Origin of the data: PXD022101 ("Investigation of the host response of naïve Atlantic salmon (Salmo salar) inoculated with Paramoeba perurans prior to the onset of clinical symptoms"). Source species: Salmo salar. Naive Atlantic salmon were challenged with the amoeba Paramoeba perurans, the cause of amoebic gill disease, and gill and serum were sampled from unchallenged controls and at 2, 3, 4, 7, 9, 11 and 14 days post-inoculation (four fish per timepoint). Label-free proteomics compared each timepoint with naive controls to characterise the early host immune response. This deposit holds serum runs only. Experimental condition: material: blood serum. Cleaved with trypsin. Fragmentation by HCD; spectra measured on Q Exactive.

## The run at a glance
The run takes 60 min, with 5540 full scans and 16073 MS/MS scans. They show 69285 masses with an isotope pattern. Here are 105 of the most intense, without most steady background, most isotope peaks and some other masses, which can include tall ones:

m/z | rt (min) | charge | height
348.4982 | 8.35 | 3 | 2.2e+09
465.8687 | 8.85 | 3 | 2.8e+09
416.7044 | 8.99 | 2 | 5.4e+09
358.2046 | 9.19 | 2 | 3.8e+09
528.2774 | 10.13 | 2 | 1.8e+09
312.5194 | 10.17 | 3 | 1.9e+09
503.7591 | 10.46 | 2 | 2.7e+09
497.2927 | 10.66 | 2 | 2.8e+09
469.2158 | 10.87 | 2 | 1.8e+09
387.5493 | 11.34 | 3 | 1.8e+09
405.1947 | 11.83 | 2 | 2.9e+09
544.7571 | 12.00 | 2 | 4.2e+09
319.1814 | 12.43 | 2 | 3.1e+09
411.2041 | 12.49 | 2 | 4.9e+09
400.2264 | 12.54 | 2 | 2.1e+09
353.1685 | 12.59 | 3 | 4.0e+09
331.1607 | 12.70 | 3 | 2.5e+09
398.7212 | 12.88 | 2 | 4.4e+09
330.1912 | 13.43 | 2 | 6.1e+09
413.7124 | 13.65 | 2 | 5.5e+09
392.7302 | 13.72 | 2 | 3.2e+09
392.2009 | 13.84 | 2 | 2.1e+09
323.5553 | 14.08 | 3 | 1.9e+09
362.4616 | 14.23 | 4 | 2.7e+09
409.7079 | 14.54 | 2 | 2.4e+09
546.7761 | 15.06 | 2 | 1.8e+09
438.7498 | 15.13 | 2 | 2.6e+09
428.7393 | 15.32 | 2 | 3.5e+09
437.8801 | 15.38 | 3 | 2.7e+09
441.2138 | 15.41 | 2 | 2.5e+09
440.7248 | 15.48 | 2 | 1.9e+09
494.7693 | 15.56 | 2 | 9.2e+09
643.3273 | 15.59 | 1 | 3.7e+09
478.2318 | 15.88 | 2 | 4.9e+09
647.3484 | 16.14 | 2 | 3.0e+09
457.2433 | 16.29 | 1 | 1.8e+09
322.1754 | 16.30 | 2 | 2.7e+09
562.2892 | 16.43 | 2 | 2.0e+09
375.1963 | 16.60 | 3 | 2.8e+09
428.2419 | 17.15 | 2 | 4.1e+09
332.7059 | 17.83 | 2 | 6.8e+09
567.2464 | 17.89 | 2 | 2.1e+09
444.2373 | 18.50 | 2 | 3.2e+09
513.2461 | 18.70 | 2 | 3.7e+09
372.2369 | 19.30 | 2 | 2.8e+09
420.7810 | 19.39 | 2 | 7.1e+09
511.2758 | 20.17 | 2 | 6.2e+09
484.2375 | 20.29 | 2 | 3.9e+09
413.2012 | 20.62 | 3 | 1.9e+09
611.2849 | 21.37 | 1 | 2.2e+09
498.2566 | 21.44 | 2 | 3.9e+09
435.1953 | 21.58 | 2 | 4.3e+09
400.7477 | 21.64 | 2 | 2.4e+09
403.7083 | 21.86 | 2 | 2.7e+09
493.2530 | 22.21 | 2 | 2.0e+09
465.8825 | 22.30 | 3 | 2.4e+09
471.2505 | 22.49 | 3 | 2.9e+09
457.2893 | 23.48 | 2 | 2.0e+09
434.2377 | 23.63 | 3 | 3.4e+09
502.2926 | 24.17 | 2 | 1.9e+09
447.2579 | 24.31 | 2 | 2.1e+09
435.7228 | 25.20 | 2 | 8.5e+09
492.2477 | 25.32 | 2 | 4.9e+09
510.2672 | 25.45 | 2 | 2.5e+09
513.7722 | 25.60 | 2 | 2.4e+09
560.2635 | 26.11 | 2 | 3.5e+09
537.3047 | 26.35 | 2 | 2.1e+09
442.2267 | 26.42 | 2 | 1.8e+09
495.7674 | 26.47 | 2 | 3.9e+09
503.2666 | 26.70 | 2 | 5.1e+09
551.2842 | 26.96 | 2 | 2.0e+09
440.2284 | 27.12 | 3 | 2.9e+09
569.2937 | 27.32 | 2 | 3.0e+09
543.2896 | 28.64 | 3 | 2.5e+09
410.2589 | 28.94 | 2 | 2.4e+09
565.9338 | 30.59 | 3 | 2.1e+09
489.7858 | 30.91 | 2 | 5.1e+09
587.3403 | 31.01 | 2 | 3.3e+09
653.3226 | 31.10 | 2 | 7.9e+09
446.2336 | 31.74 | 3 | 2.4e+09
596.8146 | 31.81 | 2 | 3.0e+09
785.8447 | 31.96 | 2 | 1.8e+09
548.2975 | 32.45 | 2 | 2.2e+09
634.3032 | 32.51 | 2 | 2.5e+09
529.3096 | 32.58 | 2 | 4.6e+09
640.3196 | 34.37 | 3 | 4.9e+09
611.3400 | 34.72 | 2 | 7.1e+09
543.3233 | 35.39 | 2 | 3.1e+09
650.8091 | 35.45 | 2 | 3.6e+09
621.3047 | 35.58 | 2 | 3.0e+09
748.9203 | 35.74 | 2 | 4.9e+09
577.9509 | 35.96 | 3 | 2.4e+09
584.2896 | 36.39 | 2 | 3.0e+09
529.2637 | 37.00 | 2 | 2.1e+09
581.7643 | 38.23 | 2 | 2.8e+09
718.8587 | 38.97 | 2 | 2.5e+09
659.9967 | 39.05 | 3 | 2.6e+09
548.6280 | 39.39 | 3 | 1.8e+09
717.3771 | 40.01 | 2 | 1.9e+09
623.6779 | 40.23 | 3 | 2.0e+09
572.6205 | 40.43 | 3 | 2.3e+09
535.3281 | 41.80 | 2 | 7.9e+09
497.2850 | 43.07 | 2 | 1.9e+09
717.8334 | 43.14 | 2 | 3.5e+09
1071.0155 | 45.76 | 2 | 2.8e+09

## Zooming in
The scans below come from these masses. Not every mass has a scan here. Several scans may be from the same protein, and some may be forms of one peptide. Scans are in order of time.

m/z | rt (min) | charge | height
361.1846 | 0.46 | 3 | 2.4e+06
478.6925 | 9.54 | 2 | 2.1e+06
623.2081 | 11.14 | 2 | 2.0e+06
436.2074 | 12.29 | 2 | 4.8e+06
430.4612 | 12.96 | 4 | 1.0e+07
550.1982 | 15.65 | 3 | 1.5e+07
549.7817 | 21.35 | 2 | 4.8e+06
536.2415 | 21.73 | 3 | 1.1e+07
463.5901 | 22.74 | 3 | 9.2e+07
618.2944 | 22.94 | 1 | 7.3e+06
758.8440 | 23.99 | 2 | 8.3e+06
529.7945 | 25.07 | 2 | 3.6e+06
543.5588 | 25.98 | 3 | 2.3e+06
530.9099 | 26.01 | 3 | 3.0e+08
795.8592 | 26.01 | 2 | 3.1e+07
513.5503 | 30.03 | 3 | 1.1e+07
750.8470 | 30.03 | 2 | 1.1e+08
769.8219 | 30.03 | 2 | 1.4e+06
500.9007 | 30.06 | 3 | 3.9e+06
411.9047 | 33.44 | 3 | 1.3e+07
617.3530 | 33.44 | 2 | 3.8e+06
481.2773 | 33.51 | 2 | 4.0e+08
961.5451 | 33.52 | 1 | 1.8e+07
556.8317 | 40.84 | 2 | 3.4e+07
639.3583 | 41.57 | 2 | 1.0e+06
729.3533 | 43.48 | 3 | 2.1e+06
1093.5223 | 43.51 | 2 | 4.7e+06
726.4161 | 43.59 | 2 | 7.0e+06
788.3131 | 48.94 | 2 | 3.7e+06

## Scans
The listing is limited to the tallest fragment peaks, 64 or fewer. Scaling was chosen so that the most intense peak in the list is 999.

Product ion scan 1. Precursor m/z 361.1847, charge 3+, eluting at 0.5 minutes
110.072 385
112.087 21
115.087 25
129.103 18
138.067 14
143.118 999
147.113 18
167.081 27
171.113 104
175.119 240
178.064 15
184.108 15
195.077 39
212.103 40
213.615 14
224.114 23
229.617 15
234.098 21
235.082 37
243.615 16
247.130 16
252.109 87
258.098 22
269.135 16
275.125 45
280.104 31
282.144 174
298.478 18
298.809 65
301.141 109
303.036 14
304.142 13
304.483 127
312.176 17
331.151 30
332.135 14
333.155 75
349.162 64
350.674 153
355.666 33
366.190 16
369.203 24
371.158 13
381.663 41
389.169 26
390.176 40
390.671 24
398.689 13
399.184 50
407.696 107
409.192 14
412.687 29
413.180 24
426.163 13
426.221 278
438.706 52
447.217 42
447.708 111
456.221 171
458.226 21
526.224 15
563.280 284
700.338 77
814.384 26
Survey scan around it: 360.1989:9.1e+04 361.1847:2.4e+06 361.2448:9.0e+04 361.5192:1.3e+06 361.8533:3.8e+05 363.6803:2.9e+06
Peptide candidates:
1. GIPNHHGGHR 99%
Protein: Vitronectin (LOC106581031, A0A1S3NSE7)
Ion assignments:
immonium H	110.072
immonium R-NH3	112.087
a2	143.118
b2	171.113
y1	175.119
int PN-CO	184.108
int PN	212.103
y4 2+	213.615
int NH-CO	224.114
int HH-CO	247.130
int NH	252.109
int HH	275.125
y5 2+	282.144
y8 3+	304.483
y2	312.176
int PNH	349.162
y6 2+	350.674
y3	369.203
int NHH	389.169
y7-NH3 2+	399.184
y7 2+	407.696
y4-NH3	409.192
y4	426.221
y8-NH3 2+	447.708
y8 2+	456.221
y5	563.280
y6	700.338
y7	814.384

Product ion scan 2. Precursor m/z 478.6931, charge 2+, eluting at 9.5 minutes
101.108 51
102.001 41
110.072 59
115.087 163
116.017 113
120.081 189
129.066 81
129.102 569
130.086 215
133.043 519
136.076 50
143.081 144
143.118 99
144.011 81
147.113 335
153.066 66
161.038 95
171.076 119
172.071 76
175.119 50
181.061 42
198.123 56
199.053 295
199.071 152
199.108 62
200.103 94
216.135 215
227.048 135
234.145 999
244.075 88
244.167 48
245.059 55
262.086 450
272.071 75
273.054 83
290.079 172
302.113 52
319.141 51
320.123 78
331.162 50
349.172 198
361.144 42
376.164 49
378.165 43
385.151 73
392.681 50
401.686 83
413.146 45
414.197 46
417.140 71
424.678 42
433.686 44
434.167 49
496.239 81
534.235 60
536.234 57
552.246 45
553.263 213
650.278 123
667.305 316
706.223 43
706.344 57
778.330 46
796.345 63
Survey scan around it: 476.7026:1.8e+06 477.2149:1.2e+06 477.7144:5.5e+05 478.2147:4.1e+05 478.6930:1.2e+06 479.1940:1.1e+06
Peptide candidates:
1. C[+57.0215]ENGFDSK 99%
Protein: Vitronectin (LOC106581031, A0A1S3NSE7)
Ion assignments:
immonium K	101.108
immonium F	120.081
y1-H2O	129.102
y1-NH3	130.086
a1	133.043
y1	147.113
int NG	172.071
y2-H2O	216.135
y2	234.145
a2	262.086
b2-H2O	272.071
b2	290.079
int NGF	319.141
int GFD	320.123
y3-H2O	331.162
y3	349.172
int NGFD	434.167
y4	496.239
y5-NH3	536.234
y5	553.263
y6-NH3	650.278
y6	667.305
y7-H2O	778.330
y7	796.345

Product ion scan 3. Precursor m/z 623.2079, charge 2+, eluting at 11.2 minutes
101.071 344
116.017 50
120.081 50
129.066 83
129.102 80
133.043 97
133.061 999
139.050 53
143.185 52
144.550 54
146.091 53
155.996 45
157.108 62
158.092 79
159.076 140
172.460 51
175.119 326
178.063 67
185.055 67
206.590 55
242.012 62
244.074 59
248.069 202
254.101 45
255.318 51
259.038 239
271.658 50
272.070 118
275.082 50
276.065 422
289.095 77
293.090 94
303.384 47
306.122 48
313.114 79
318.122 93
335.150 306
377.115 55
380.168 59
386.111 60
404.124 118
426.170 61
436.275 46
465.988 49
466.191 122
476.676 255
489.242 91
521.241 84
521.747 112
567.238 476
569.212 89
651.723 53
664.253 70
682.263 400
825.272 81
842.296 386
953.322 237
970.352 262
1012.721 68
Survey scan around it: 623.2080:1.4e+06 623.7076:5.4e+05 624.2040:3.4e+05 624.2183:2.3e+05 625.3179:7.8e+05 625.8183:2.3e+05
Peptide candidates:
1. DC[+57.0215]QC[+57.0215]DTMC[+57.0215]R 99%
Protein: Vitronectin (LOC106581031, A0A1S3NSE7)
Ion assignments:
immonium Q	101.071
immonium C(cam)	133.043
y1-H2O	157.108
y1-NH3	158.092
y1	175.119
a2	248.069
b2	276.065
int C[+57.0215]Q	289.095
y2-NH3	318.122
y2	335.150
int C[+57.0215]DT	377.115
b3-H2O	386.111
b3	404.124
y3	466.191
y7-H2O 2+	476.676
y4	567.238
y5-H2O	664.253
y5	682.263
y6-NH3	825.272
y6	842.296
y7-NH3	953.322
y7	970.352

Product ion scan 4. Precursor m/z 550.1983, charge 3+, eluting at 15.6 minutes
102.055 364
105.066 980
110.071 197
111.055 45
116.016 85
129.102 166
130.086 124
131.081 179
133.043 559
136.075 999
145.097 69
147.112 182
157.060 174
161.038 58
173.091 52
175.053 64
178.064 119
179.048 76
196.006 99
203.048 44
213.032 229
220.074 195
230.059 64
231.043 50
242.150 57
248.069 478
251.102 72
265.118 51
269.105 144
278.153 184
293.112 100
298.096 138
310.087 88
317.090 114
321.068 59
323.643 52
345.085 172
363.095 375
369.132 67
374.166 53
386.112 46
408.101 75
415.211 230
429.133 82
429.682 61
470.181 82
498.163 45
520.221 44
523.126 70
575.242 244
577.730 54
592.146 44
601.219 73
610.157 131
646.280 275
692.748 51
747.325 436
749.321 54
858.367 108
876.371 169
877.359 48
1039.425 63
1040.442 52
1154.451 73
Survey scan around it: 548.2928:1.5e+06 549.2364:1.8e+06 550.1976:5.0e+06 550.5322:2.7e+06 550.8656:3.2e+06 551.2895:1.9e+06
Peptide candidates:
1. SC[+57.0215]C[+57.0215]SDYETAC[+57.0215]HMK 99%
Protein: Vitronectin (LOC106581031, A0A1S3NSE7)
Ion assignments:
immonium E	102.055
immonium H	110.071
y1-H2O	129.102
y1-NH3	130.086
immonium C(cam)	133.043
immonium Y	136.075
int TA-CO	145.097
y1	147.112
int TA	173.091
a2	220.074
b2-H2O	230.059
b2	248.069
int YE-CO	265.118
int HM	269.105
y2	278.153
int YE	293.112
int C[+57.0215]H	298.096
int C[+57.0215]C[+57.0215]	321.068
y5 2+	323.643
int C[+57.0215]SD-H2O	345.085
int C[+57.0215]SD	363.095
int AC[+57.0215]H	369.132
y6 2+	374.166
b3	408.101
y3	415.211
int C[+57.0215]HM	429.133
y7-H2O 2+	429.682
int TAC[+57.0215]H	470.181
y8 2+	520.221
int C[+57.0215]C[+57.0215]SD	523.126
y4	575.242
y9 2+	577.730
b5-H2O	592.146
b5	610.157
y5	646.280
y11-NH3 2+	692.748
y6	747.325
y7	876.371
y8	1039.425
y9	1154.451

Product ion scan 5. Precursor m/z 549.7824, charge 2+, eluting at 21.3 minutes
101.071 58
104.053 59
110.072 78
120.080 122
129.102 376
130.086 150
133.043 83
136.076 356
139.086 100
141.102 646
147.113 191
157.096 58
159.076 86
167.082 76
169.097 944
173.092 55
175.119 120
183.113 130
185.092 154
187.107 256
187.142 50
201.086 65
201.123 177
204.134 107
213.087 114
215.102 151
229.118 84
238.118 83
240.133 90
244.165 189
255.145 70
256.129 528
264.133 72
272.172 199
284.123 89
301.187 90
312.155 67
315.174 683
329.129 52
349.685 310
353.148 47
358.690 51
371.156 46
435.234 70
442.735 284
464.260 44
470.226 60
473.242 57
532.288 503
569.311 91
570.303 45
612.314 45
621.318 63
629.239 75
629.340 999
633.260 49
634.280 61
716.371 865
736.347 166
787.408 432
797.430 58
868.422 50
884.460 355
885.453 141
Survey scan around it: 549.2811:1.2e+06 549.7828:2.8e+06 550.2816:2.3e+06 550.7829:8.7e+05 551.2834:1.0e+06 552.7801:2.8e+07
Peptide candidates:
1. VDPASPPYPR 99%
Protein: Vitronectin (LOC106581031, A0A1S3NSE7)
Ion assignments:
immonium Y	136.076
int PA-CO	141.102
int SP-CO	157.096
int AS	159.076
int SP-H2O	167.082
int PA	169.097
y1	175.119
int SP	185.092
a2	187.107
int DP	213.087
b2	215.102
int PAS-H2O	238.118
y2-NH3	255.145
int PAS	256.129
y2	272.172
int DPA	284.123
b3	312.155
y5 2+	315.174
y6-H2O 2+	349.685
y6 2+	358.690
int DPAS	371.156
y3	435.234
y8 2+	442.735
b5	470.226
y4	532.288
y5-NH3	612.314
y5	629.340
y6	716.371
y7	787.408
y8	884.460

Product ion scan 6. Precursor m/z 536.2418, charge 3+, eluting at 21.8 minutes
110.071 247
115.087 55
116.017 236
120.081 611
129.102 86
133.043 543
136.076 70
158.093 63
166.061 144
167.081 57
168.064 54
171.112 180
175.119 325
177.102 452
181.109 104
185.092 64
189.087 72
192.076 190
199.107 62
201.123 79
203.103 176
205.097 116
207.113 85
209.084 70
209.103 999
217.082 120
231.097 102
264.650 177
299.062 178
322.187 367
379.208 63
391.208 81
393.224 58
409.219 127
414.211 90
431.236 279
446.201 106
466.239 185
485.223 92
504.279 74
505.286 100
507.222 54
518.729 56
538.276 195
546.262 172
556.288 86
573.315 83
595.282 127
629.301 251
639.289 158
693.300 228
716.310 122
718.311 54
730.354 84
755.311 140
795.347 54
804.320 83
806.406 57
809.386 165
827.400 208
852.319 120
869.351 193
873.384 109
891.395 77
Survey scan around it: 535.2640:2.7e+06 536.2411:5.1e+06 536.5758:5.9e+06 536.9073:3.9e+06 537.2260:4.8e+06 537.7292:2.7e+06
Peptide candidates:
1. AHISFC[+57.0215]PTM[+15.9949]DQQR 99%
Protein: Inter-alpha-trypsin inhibitor heavy chain H3 (LOC106565822, A0A1S3LD30)
Ion assignments:
immonium H	110.071
immonium F	120.081
immonium C(cam)	133.043
y1-NH3	158.093
int PT-CO	171.112
y1	175.119
a2	181.109
int PT	199.107
int IS	201.123
b2	209.103
b3	322.187
b4-H2O	391.208
b4	409.219
y3-NH3	414.211
y3	431.236
y7 2+	446.201
b5-H2O	538.276
y4	546.262
b5	556.288
y5-CH4SO	629.301
y5	693.300
y7-CH4SO	827.400
y7-H2O	873.384
y7	891.395
Another precursor seems to contribute: GFNC[+57.0215]ESGFR (2+, m/z 537.22): b2 205.097, y3 379.208, y4 466.239, y5 595.282, y6 755.311, y7 869.351

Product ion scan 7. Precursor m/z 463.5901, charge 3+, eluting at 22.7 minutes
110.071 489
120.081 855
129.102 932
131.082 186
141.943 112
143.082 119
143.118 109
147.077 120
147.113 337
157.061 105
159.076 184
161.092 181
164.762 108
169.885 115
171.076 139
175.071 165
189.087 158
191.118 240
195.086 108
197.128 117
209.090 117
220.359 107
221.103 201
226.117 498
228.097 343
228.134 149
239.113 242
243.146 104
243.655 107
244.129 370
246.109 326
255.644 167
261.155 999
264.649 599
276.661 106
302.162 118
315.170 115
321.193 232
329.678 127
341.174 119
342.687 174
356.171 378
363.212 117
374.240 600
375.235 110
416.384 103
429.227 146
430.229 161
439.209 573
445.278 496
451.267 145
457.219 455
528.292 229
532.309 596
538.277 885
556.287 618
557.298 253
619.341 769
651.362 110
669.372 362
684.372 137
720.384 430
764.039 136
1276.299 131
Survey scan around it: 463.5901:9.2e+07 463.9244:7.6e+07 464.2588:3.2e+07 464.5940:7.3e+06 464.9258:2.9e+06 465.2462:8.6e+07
Peptide candidates:
1. FAHTVITSSALNK 99%
Protein: Inter-alpha-trypsin inhibitor heavy chain H3 (LOC106565822, A0A1S3LD30)
Ion assignments:
immonium H	110.071
immonium F	120.081
y1-H2O	129.102
y2 2+	131.082
int SS-CO	147.077
y1	147.113
int SS-H2O	157.061
int SA	159.076
int TS-CO	161.092
int TS-H2O	171.076
int SS	175.071
int TS	189.087
a2	191.118
int HT-H2O	221.103
int SSA-H2O	228.097
int LN	228.134
int HT	239.113
y2-H2O	243.146
y2-NH3	244.129
int SSA	246.109
y2	261.155
b3	356.171
y3	374.240
b8 2+	429.227
b4-H2O	439.209
y4	445.278
int HTVI	451.267
b4	457.219
a5	528.292
y5	532.309
b5-H2O	538.277
b5	556.287
y6	619.341
b6-H2O	651.362
b6	669.372
y7	720.384

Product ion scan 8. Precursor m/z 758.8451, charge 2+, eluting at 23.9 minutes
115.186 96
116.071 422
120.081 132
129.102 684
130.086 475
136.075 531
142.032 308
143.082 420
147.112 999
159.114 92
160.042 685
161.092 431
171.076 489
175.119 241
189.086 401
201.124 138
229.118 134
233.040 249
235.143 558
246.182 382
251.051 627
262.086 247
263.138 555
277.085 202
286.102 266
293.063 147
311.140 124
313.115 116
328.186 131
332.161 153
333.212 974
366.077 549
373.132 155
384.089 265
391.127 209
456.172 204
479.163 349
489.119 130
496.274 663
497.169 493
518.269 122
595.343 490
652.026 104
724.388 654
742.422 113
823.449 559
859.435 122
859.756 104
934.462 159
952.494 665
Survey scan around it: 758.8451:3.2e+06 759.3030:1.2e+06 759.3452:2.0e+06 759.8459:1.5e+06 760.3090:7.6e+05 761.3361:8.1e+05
Peptide candidates:
1. STDNM[+15.9949]EVEVYSVK 99%
Protein: Inter-alpha-trypsin inhibitor heavy chain H3 (LOC106565822, A0A1S3LD30)
Ion assignments:
y1-H2O	129.102
y1-NH3	130.086
immonium Y	136.075
y1	147.112
a2	161.092
b2-H2O	171.076
b2	189.086
int EV-CO	201.124
int EV	229.118
int VY-CO	235.143
y2	246.182
int NM[+15.9949]	262.086
int VY	263.138
int M[+15.9949]E	277.085
b3-H2O	286.102
int VEV	328.186
y3	333.212
int NM[+15.9949]E	391.127
y4	496.274
y5	595.343
y6	724.388
y7	823.449
y8	952.494

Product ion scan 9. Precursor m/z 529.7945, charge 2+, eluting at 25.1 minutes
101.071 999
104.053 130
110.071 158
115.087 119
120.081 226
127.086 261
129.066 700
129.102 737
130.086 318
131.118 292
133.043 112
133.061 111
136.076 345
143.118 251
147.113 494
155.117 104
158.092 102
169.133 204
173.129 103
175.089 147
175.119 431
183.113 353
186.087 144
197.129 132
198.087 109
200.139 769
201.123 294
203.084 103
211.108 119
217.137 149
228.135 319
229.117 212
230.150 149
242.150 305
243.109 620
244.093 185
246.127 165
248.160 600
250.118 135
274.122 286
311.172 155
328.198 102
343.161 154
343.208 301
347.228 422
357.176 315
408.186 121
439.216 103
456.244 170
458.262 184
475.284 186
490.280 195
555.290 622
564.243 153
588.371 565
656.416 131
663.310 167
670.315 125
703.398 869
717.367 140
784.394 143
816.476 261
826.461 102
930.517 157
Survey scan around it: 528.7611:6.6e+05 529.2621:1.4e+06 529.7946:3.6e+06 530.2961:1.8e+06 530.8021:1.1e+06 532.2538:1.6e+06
Peptide candidates:
1. GANLDLQVTK 99%
Protein: Inter-alpha-trypsin inhibitor heavy chain H3 (LOC106565822, A0A1S3LD30)
Ion assignments:
a2	101.071
b2	129.066
y1-H2O	129.102
y1-NH3	130.086
y1	147.113
y2-H2O	230.150
b3	243.109
y2	248.160
int NLD	343.161
y3	347.228
int DLQ	357.176
int NLDL	456.244
y4-NH3	458.262
y4	475.284
y5	588.371
y6	703.398
y7	816.476
y8	930.517

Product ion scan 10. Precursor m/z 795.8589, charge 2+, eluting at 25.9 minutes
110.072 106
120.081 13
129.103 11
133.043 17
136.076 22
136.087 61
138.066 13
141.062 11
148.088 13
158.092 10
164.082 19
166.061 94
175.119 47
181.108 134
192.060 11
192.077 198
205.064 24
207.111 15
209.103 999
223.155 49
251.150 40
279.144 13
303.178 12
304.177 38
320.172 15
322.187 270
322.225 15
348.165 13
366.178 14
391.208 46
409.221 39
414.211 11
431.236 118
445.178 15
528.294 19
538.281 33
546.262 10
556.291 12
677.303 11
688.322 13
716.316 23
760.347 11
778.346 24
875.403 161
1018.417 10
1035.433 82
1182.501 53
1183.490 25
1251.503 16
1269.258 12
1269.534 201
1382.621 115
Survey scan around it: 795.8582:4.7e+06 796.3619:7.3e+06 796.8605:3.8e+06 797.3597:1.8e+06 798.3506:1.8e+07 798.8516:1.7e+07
Against scan 6, this peptide measures about 16.00 Da lighter. Shared peaks include scan 6's b2, b3, b4, b5, y1, y3 and y4. Moved by the same mass: scan 6's y5 to 677.303, y7 to 875.403.
Peptide candidates:
1. AHISFC[+57.0215]PTMDQQR 99%
Protein: Inter-alpha-trypsin inhibitor heavy chain H3 (LOC106565822, A0A1S3LD30)
Ion assignments:
immonium H	110.072
immonium F	120.081
immonium C(cam)	133.043
y1-NH3	158.092
y1	175.119
a2	181.108
b2	209.103
int HI-CO	223.155
int HI	251.150
y2	303.178
b3-H2O	304.177
b3	322.187
b4-H2O	391.208
b4	409.221
y3-NH3	414.211
y3	431.236
int PTMD	445.178
a5	528.294
b5-H2O	538.281
y4	546.262
b5	556.291
y5	677.303
a6	688.322
b6	716.316
y12 2+	760.347
y6	778.346
y7	875.403
y8-NH3	1018.417
y8	1035.433
y9	1182.501
y10	1269.534
y11	1382.621

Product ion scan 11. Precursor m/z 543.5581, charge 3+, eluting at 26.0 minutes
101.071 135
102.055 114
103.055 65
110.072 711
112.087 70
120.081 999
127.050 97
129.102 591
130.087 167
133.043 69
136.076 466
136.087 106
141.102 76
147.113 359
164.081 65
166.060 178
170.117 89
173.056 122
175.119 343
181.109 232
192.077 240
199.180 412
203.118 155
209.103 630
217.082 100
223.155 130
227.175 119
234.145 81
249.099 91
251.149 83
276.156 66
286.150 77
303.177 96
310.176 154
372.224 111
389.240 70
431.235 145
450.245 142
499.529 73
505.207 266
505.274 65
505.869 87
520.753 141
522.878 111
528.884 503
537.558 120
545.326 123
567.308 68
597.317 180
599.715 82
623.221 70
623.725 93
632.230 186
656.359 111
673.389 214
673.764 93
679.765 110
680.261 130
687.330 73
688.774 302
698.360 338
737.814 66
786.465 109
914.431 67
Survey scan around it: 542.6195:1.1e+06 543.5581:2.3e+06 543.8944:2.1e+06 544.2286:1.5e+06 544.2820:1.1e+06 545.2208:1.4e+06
Peptide candidates:
1. AHISFC[+57.0215]PTMDQQR, carrying a calcium ion in place of two protons (+37.947 Da) at an undetermined site 40%
2. another sequence or form 60%
Protein: Inter-alpha-trypsin inhibitor heavy chain H3 (LOC106565822, A0A1S3LD30), if the peptide is right
Ion assignments:
immonium Q	101.071
immonium H	110.072
immonium R-NH3	112.087
immonium F	120.081
immonium C(cam)	133.043
y1	175.119
a2	181.109
b2	209.103
y2-NH3	286.150
y2	303.177
y3	431.235
parent-H2O 3+	537.558
b10 2+	599.715

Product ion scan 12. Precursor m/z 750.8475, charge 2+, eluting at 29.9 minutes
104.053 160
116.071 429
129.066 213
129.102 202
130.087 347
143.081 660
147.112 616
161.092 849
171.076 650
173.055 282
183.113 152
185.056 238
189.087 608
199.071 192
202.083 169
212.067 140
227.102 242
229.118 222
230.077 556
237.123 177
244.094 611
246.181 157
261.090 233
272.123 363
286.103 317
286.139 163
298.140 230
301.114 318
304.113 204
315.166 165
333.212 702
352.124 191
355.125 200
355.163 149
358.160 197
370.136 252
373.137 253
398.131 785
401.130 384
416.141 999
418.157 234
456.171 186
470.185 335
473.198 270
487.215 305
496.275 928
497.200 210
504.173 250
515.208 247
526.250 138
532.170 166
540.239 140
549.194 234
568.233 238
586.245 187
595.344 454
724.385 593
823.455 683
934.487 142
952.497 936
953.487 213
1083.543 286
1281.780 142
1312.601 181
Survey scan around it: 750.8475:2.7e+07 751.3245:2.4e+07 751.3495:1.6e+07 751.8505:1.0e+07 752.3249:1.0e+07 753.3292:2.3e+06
Against scan 8, this peptide measures about 16.00 Da lighter. Recurring here: that scan's y1, y2, y3, y4, y5, y6, y7 and y8.
Peptide candidates:
1. STDNMEVEVYSVK 99%
Protein: Inter-alpha-trypsin inhibitor heavy chain H3 (LOC106565822, A0A1S3LD30)
Ion assignments:
immonium M	104.053
y1-H2O	129.102
y1-NH3	130.087
y1	147.112
a2	161.092
b2-H2O	171.076
b2	189.087
int DN-CO	202.083
int EV	229.118
int DN	230.077
y2	246.181
int ME	261.090
b3-H2O	286.103
b3	304.113
y3	333.212
int EVE	358.160
b4-NH3	401.130
b4	418.157
y4	496.275
b5-NH3	532.170
b5	549.194
y5	595.344
y6	724.385
y7	823.455
y8-H2O	934.487
y8	952.497
y9	1083.543
y11	1312.601

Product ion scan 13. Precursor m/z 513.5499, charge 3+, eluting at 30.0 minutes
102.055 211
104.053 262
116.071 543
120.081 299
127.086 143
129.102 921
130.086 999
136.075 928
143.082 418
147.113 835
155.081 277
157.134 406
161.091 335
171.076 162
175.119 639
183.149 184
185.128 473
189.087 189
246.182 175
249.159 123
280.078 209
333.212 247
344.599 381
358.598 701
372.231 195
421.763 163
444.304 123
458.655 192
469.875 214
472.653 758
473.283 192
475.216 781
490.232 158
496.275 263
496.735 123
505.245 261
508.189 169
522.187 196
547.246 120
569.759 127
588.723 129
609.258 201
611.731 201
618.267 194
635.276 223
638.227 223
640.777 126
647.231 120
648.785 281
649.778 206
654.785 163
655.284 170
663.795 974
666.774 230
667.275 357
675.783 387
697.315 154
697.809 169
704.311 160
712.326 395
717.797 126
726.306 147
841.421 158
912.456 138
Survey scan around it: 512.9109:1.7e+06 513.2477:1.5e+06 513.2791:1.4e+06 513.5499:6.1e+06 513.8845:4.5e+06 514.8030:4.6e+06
Against scan 12, this peptide measures about 37.95 Da heavier. Shared peaks include scan 12's b2, y1, y2, y3 and y4.
Peptide candidates:
1. STDNMEVEVYSVK with a calcium ion in place of two protons (+37.947 Da); the site is not settled 90%
Protein: Inter-alpha-trypsin inhibitor heavy chain H3 (LOC106565822, A0A1S3LD30)
Ion assignments:
immonium E	102.055
immonium M	104.053
y1-H2O	129.102
y1-NH3	130.086
immonium Y	136.075
y1	147.113
a2	161.091
b2-H2O	171.076
b2	189.087
y2	246.182
y3	333.212
y4	496.275
y10-H2O 2+	609.258
y10 2+	618.267
y11-H2O 2+	666.774
y11-H2O 2+ iso1	667.275
y11 2+	675.783
y12-NH3 2+	717.797
y12 2+	726.306

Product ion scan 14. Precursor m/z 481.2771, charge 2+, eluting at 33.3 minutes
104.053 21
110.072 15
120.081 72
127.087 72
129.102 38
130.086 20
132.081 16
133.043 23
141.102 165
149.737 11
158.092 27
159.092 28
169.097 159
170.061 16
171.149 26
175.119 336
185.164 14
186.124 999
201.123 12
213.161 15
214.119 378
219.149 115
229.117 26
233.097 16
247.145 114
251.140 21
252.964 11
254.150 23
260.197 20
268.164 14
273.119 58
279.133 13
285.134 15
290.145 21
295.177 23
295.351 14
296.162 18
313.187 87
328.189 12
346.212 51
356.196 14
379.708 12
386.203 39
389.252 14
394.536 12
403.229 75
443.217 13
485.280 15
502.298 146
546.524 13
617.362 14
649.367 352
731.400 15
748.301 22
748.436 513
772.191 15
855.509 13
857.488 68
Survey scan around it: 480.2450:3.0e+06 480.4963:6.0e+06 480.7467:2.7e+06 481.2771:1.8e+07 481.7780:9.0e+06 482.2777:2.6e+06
Peptide candidates:
1. NVVFVIDR 99%
Protein: Inter-alpha-trypsin inhibitor heavy chain H3 (LOC106565822, A0A1S3LD30)
Ion assignments:
immonium F	120.081
y1-NH3	158.092
y1	175.119
int VI-CO	185.164
a2	186.124
int ID-CO	201.123
int VI	213.161
b2	214.119
int VF-CO	219.149
int ID	229.117
int VF	247.145
y2-NH3	273.119
y2	290.145
b3-H2O	295.177
b3-NH3	296.162
b3	313.187
int VID	328.189
int VVF	346.212
y3-NH3	386.203
y3	403.229
y4	502.298
y5	649.367
y6	748.436

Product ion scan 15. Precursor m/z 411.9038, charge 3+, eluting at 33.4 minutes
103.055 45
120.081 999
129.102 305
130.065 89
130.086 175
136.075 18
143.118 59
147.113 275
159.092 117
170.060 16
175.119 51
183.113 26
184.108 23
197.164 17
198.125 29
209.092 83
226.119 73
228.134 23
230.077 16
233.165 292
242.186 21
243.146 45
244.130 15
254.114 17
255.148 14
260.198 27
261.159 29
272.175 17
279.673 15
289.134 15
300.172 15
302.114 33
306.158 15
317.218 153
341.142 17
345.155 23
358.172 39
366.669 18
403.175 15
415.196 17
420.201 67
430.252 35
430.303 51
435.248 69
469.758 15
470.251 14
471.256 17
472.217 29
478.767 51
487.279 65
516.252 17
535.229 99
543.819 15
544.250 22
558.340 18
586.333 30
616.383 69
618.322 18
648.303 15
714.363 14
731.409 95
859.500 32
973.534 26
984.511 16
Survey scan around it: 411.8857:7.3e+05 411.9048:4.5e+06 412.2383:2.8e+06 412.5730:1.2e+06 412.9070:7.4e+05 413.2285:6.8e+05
Peptide candidates:
1. FINKDWIGIK 99%
Protein: Vitronectin (LOC106581031, A0A1S3NSE7)
Ion assignments:
immonium F	120.081
y1-H2O	129.102
y1-NH3	130.086
y1	147.113
immonium W	159.092
int IN	228.134
a2	233.165
y2-H2O	242.186
b2-H2O	243.146
int KD	244.130
y2	260.198
b2	261.159
int WI-CO	272.175
int WI	300.172
int DW	302.114
y3	317.218
b3-NH3	358.172
int DWI	415.196
y7 2+	430.252
y4	430.303
int INKD	471.256
int DWIG	472.217
y8-NH3 2+	478.767
y8 2+	487.279
y9 2+	543.819
int NKDW	544.250
y5	616.383
b5	618.322
y6	731.409
y7	859.500
y8	973.534

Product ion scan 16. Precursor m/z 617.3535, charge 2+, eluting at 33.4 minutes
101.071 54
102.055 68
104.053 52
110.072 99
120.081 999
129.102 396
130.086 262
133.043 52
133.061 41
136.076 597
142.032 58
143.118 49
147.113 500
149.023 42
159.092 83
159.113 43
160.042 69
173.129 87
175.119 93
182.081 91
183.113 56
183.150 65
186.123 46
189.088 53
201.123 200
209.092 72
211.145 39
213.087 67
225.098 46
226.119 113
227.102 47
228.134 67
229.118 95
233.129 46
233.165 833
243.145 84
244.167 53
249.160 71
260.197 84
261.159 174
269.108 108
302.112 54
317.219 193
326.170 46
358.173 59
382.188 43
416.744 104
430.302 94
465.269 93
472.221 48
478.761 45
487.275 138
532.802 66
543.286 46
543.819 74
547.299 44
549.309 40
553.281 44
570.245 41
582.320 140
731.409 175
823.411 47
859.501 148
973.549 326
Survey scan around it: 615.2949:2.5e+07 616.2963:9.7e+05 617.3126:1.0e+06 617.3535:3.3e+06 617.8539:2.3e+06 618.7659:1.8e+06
The same neutral mass as scan 15, at another charge and at about the same time. Recurring here: scan 15's y2, y3, y4, y6, y7, y8, y8 2+ and y9 2+.
Peptide candidates:
1. FINKDWIGIK 99%
Protein: Vitronectin (LOC106581031, A0A1S3NSE7)
Ion assignments:
immonium F	120.081
y1-H2O	129.102
y1-NH3	130.086
y1	147.113
immonium W	159.092
int IN	228.134
a2	233.165
int NK	243.145
y2	260.197
b2	261.159
int DW	302.112
y3	317.219
b3-NH3	358.173
y4	430.302
int DWIG	472.221
y8 2+	487.275
y9 2+	543.819
y6	731.409
y7	859.501
y8	973.549

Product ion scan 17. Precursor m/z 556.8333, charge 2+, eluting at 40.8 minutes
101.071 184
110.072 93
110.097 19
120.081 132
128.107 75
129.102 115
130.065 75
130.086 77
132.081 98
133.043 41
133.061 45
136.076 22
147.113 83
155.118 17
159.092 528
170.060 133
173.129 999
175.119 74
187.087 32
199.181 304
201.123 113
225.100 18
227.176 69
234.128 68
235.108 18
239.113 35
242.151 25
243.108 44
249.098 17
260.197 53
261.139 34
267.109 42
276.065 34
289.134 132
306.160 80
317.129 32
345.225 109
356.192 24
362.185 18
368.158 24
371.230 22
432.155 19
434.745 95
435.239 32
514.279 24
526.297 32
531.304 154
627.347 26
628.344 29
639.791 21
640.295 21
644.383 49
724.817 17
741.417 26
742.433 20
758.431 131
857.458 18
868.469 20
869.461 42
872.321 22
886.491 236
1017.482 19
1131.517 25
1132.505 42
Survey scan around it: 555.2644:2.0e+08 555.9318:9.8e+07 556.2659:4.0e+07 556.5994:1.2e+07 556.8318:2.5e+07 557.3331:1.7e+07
Peptide candidates:
1. LIQNIWGIR 99%
Protein: Vitronectin (LOC106581031, A0A1S3NSE7)
Ion assignments:
immonium Q	101.071
immonium W	159.092
y1	175.119
a2	199.181
b2	227.176
y3	345.225
int IQN	356.192
y7-NH3 2+	435.239
y4-NH3	514.279
y4	531.304
y5	644.383
y6	758.431
y7-NH3	869.461
y7	886.491

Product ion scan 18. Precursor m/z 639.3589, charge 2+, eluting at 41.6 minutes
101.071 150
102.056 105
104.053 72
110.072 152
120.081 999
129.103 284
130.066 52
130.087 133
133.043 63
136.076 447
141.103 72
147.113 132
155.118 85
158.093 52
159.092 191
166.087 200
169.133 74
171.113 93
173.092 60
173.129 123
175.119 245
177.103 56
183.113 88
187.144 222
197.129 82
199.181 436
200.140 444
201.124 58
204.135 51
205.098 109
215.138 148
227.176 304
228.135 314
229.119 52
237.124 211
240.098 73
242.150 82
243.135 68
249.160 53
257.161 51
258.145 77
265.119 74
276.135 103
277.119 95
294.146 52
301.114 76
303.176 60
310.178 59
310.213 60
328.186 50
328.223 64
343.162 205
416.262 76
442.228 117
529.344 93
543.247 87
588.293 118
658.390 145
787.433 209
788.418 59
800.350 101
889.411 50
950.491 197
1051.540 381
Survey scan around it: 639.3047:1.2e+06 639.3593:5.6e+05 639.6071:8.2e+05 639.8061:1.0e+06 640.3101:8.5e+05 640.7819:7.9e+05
Peptide candidates:
1. ILTYEELLQR 99%
Protein: Inter-alpha-trypsin inhibitor heavy chain H3 (LOC106565822, A0A1S3LD30)
Ion assignments:
immonium Q	101.071
immonium E	102.056
immonium Y	136.076
y1-NH3	158.093
y1	175.119
a2	199.181
b2	227.176
y2	303.176
b3-H2O	310.213
b3	328.223
y3	416.262
y4	529.344
y5	658.390
y6	787.433
y7	950.491
y8	1051.540

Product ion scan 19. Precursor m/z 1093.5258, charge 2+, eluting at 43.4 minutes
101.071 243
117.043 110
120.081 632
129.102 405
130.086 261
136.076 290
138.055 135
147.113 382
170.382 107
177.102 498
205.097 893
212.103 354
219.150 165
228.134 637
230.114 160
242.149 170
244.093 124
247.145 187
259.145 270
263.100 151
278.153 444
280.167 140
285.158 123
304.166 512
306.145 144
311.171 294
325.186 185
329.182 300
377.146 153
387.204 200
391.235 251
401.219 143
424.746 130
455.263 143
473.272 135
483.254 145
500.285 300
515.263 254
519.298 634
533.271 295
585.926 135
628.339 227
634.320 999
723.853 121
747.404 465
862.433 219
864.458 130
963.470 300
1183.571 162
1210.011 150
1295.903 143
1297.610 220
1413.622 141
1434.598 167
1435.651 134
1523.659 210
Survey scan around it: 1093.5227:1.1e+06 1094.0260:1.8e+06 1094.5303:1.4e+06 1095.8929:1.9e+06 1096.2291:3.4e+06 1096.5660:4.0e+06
Peptide candidates:
1. GFVQTIQDNGYTDIN[+0.9840]GALMK 99%
Protein: Inter-alpha-trypsin inhibitor heavy chain H3 (LOC106565822, A0A1S3LD30)
Ion assignments:
immonium Q	101.071
immonium F	120.081
y1-H2O	129.102
y1-NH3	130.086
immonium Y	136.076
y1	147.113
a2	177.102
b2	205.097
int QT-H2O	212.103
int FV-CO	219.150
int VQ	228.134
int QT	230.114
int IQ	242.149
int QD	244.093
int FV	247.145
y2	278.153
b3	304.166
int VQT-H2O	311.171
int VQT	329.182
y3	391.235
b5-H2O	515.263
y5	519.298
b5	533.271
b6-H2O	628.339
y6	634.320
y7	747.404
y8	862.433
y9	963.470
y11	1183.571
y12	1297.610
y14-NH3	1523.659

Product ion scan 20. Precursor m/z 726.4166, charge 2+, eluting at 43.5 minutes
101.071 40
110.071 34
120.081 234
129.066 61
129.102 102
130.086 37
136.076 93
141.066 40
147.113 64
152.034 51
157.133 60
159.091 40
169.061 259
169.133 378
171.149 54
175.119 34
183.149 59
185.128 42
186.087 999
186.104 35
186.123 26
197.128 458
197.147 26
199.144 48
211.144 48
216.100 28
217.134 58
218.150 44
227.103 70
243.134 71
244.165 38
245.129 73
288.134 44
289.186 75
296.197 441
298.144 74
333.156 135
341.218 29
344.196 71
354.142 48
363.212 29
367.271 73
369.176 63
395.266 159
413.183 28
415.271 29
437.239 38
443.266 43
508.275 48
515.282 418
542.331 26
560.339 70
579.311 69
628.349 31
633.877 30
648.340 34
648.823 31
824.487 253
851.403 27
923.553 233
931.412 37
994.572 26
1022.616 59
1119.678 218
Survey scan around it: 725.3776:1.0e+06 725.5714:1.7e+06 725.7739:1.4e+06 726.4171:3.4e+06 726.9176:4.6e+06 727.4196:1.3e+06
Peptide candidates:
1. GQFPVVVPLPEAAK 99%
Protein: Vitronectin (LOC106581031, A0A1S3NSE7)
Ion assignments:
immonium Q	101.071
immonium F	120.081
y1-H2O	129.102
y1-NH3	130.086
y1	147.113
b2-NH3	169.061
int PV-CO	169.133
int VV-CO	171.149
int PL-CO	183.149
b2	186.087
int PV	197.128
int VV	199.144
int PL	211.144
int FP-CO	217.134
y2	218.150
int PE	227.103
int FP	245.129
y3	289.186
int PVV	296.197
b3	333.156
int FPV	344.196
y7 2+	363.212
int PEAA	369.176
int PVVV	395.266
b4-NH3	413.183
int PLPE	437.239
int FPVV	443.266
int PLPEA	508.275
y5	515.282
y11 2+	560.339
int PLPEAA	579.311
b6	628.349
y12 2+	633.877
y8	824.487
y9	923.553
y10	1022.616
y11	1119.678

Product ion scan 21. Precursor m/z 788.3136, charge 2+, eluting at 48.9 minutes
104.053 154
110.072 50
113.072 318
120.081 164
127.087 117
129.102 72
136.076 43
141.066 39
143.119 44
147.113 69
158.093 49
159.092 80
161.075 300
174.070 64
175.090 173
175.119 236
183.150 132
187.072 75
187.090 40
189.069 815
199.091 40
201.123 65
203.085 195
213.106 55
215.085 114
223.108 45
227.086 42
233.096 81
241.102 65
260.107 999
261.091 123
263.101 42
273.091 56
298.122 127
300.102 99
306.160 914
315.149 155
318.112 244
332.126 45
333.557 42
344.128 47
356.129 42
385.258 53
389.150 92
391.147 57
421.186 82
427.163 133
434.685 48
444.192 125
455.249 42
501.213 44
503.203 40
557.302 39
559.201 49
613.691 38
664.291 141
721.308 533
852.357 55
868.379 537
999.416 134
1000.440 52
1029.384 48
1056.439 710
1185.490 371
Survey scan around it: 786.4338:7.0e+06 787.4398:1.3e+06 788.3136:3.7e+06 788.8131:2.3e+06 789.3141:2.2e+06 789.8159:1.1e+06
Peptide candidates:
1. GMAMEGMFGGWDMR 99%
Protein: Vitronectin (LOC106581031, A0A1S3NSE7)
Ion assignments:
immonium M	104.053
immonium F	120.081
y1-NH3	158.093
immonium W	159.092
a2	161.075
int MA-CO	175.090
y1	175.119
int EG	187.072
b2	189.069
int MA	203.085
int ME-CO	233.096
b3	260.107
int ME	261.091
int MEG-H2O	300.102
y2	306.160
int MEG	318.112
int AME	332.126
int AMEG	389.150
b4	391.147
y3	421.186
b6-H2O	559.201
y5	664.291
y6	721.308
y7	868.379
y8	999.416
y9	1056.439
y10	1185.490

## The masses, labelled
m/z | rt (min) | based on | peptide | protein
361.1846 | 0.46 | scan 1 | GIPNHHGGHR | Vitronectin (A0A1S3NSE7)
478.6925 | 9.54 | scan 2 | C[+57.0215]ENGFDSK | Vitronectin (A0A1S3NSE7)
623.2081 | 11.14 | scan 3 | DC[+57.0215]QC[+57.0215]DTMC[+57.0215]R | Vitronectin (A0A1S3NSE7)
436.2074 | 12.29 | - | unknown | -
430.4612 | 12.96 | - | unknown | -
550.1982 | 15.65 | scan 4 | SC[+57.0215]C[+57.0215]SDYETAC[+57.0215]HMK | Vitronectin (A0A1S3NSE7)
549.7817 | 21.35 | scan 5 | VDPASPPYPR | Vitronectin (A0A1S3NSE7)
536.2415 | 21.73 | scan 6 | AHISFC[+57.0215]PTM[+15.9949]DQQR | Inter-alpha-trypsin inhibitor heavy chain H3 (A0A1S3LD30)
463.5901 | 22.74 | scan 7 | FAHTVITSSALNK | Inter-alpha-trypsin inhibitor heavy chain H3 (A0A1S3LD30)
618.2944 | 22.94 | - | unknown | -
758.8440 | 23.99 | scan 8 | STDNM[+15.9949]EVEVYSVK | Inter-alpha-trypsin inhibitor heavy chain H3 (A0A1S3LD30)
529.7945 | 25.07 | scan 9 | GANLDLQVTK | Inter-alpha-trypsin inhibitor heavy chain H3 (A0A1S3LD30)
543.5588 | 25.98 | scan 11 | AHISFC[+57.0215]PTMDQQR with a calcium ion in place of two protons (+37.947 Da) (unlocalised) (only a guess) | Inter-alpha-trypsin inhibitor heavy chain H3 (A0A1S3LD30), if the peptide is right
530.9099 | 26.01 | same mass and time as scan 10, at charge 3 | AHISFC[+57.0215]PTMDQQR | Inter-alpha-trypsin inhibitor heavy chain H3 (A0A1S3LD30)
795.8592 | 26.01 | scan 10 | AHISFC[+57.0215]PTMDQQR | Inter-alpha-trypsin inhibitor heavy chain H3 (A0A1S3LD30)
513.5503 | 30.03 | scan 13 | STDNMEVEVYSVK with a calcium ion in place of two protons (+37.947 Da); the site is not settled | Inter-alpha-trypsin inhibitor heavy chain H3 (A0A1S3LD30)
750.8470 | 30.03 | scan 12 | STDNMEVEVYSVK | Inter-alpha-trypsin inhibitor heavy chain H3 (A0A1S3LD30)
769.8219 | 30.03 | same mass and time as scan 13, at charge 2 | STDNMEVEVYSVK with a calcium ion in place of two protons (+37.947 Da); the site is not settled | Inter-alpha-trypsin inhibitor heavy chain H3 (A0A1S3LD30)
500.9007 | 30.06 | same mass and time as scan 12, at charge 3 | STDNMEVEVYSVK | Inter-alpha-trypsin inhibitor heavy chain H3 (A0A1S3LD30)
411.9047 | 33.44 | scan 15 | FINKDWIGIK | Vitronectin (A0A1S3NSE7)
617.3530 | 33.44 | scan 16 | FINKDWIGIK | Vitronectin (A0A1S3NSE7)
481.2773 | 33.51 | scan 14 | NVVFVIDR | Inter-alpha-trypsin inhibitor heavy chain H3 (A0A1S3LD30)
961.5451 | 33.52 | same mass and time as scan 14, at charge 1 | NVVFVIDR | Inter-alpha-trypsin inhibitor heavy chain H3 (A0A1S3LD30)
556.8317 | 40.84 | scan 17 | LIQNIWGIR | Vitronectin (A0A1S3NSE7)
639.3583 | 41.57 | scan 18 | ILTYEELLQR | Inter-alpha-trypsin inhibitor heavy chain H3 (A0A1S3LD30)
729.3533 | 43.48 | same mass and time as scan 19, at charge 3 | GFVQTIQDNGYTDIN[+0.9840]GALMK | Inter-alpha-trypsin inhibitor heavy chain H3 (A0A1S3LD30)
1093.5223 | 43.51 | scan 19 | GFVQTIQDNGYTDIN[+0.9840]GALMK | Inter-alpha-trypsin inhibitor heavy chain H3 (A0A1S3LD30)
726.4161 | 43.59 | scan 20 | GQFPVVVPLPEAAK | Vitronectin (A0A1S3NSE7)
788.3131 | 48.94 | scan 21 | GMAMEGMFGGWDMR | Vitronectin (A0A1S3NSE7)

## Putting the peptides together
- Scans 1, 2, 3, 4, 5, 15, 16, 17, 20 and 21: 9 peptides of Vitronectin (LOC106581031, A0A1S3NSE7). These scans cover residues 26-33, 35-43, 47-59, 137-150, 280-288, 411-430, 556-569 and 652-661 of its 680 residues.
- Scans 6, 7, 8, 9, 10, 12, 13, 14, 18 and 19: 7 peptides of Inter-alpha-trypsin inhibitor heavy chain H3 (LOC106565822, A0A1S3LD30). These scans cover residues 47-59, 68-80, 163-172, 231-243, 294-301, 359-378 and 767-776 of its 909 residues. Scan 11 may belong here too.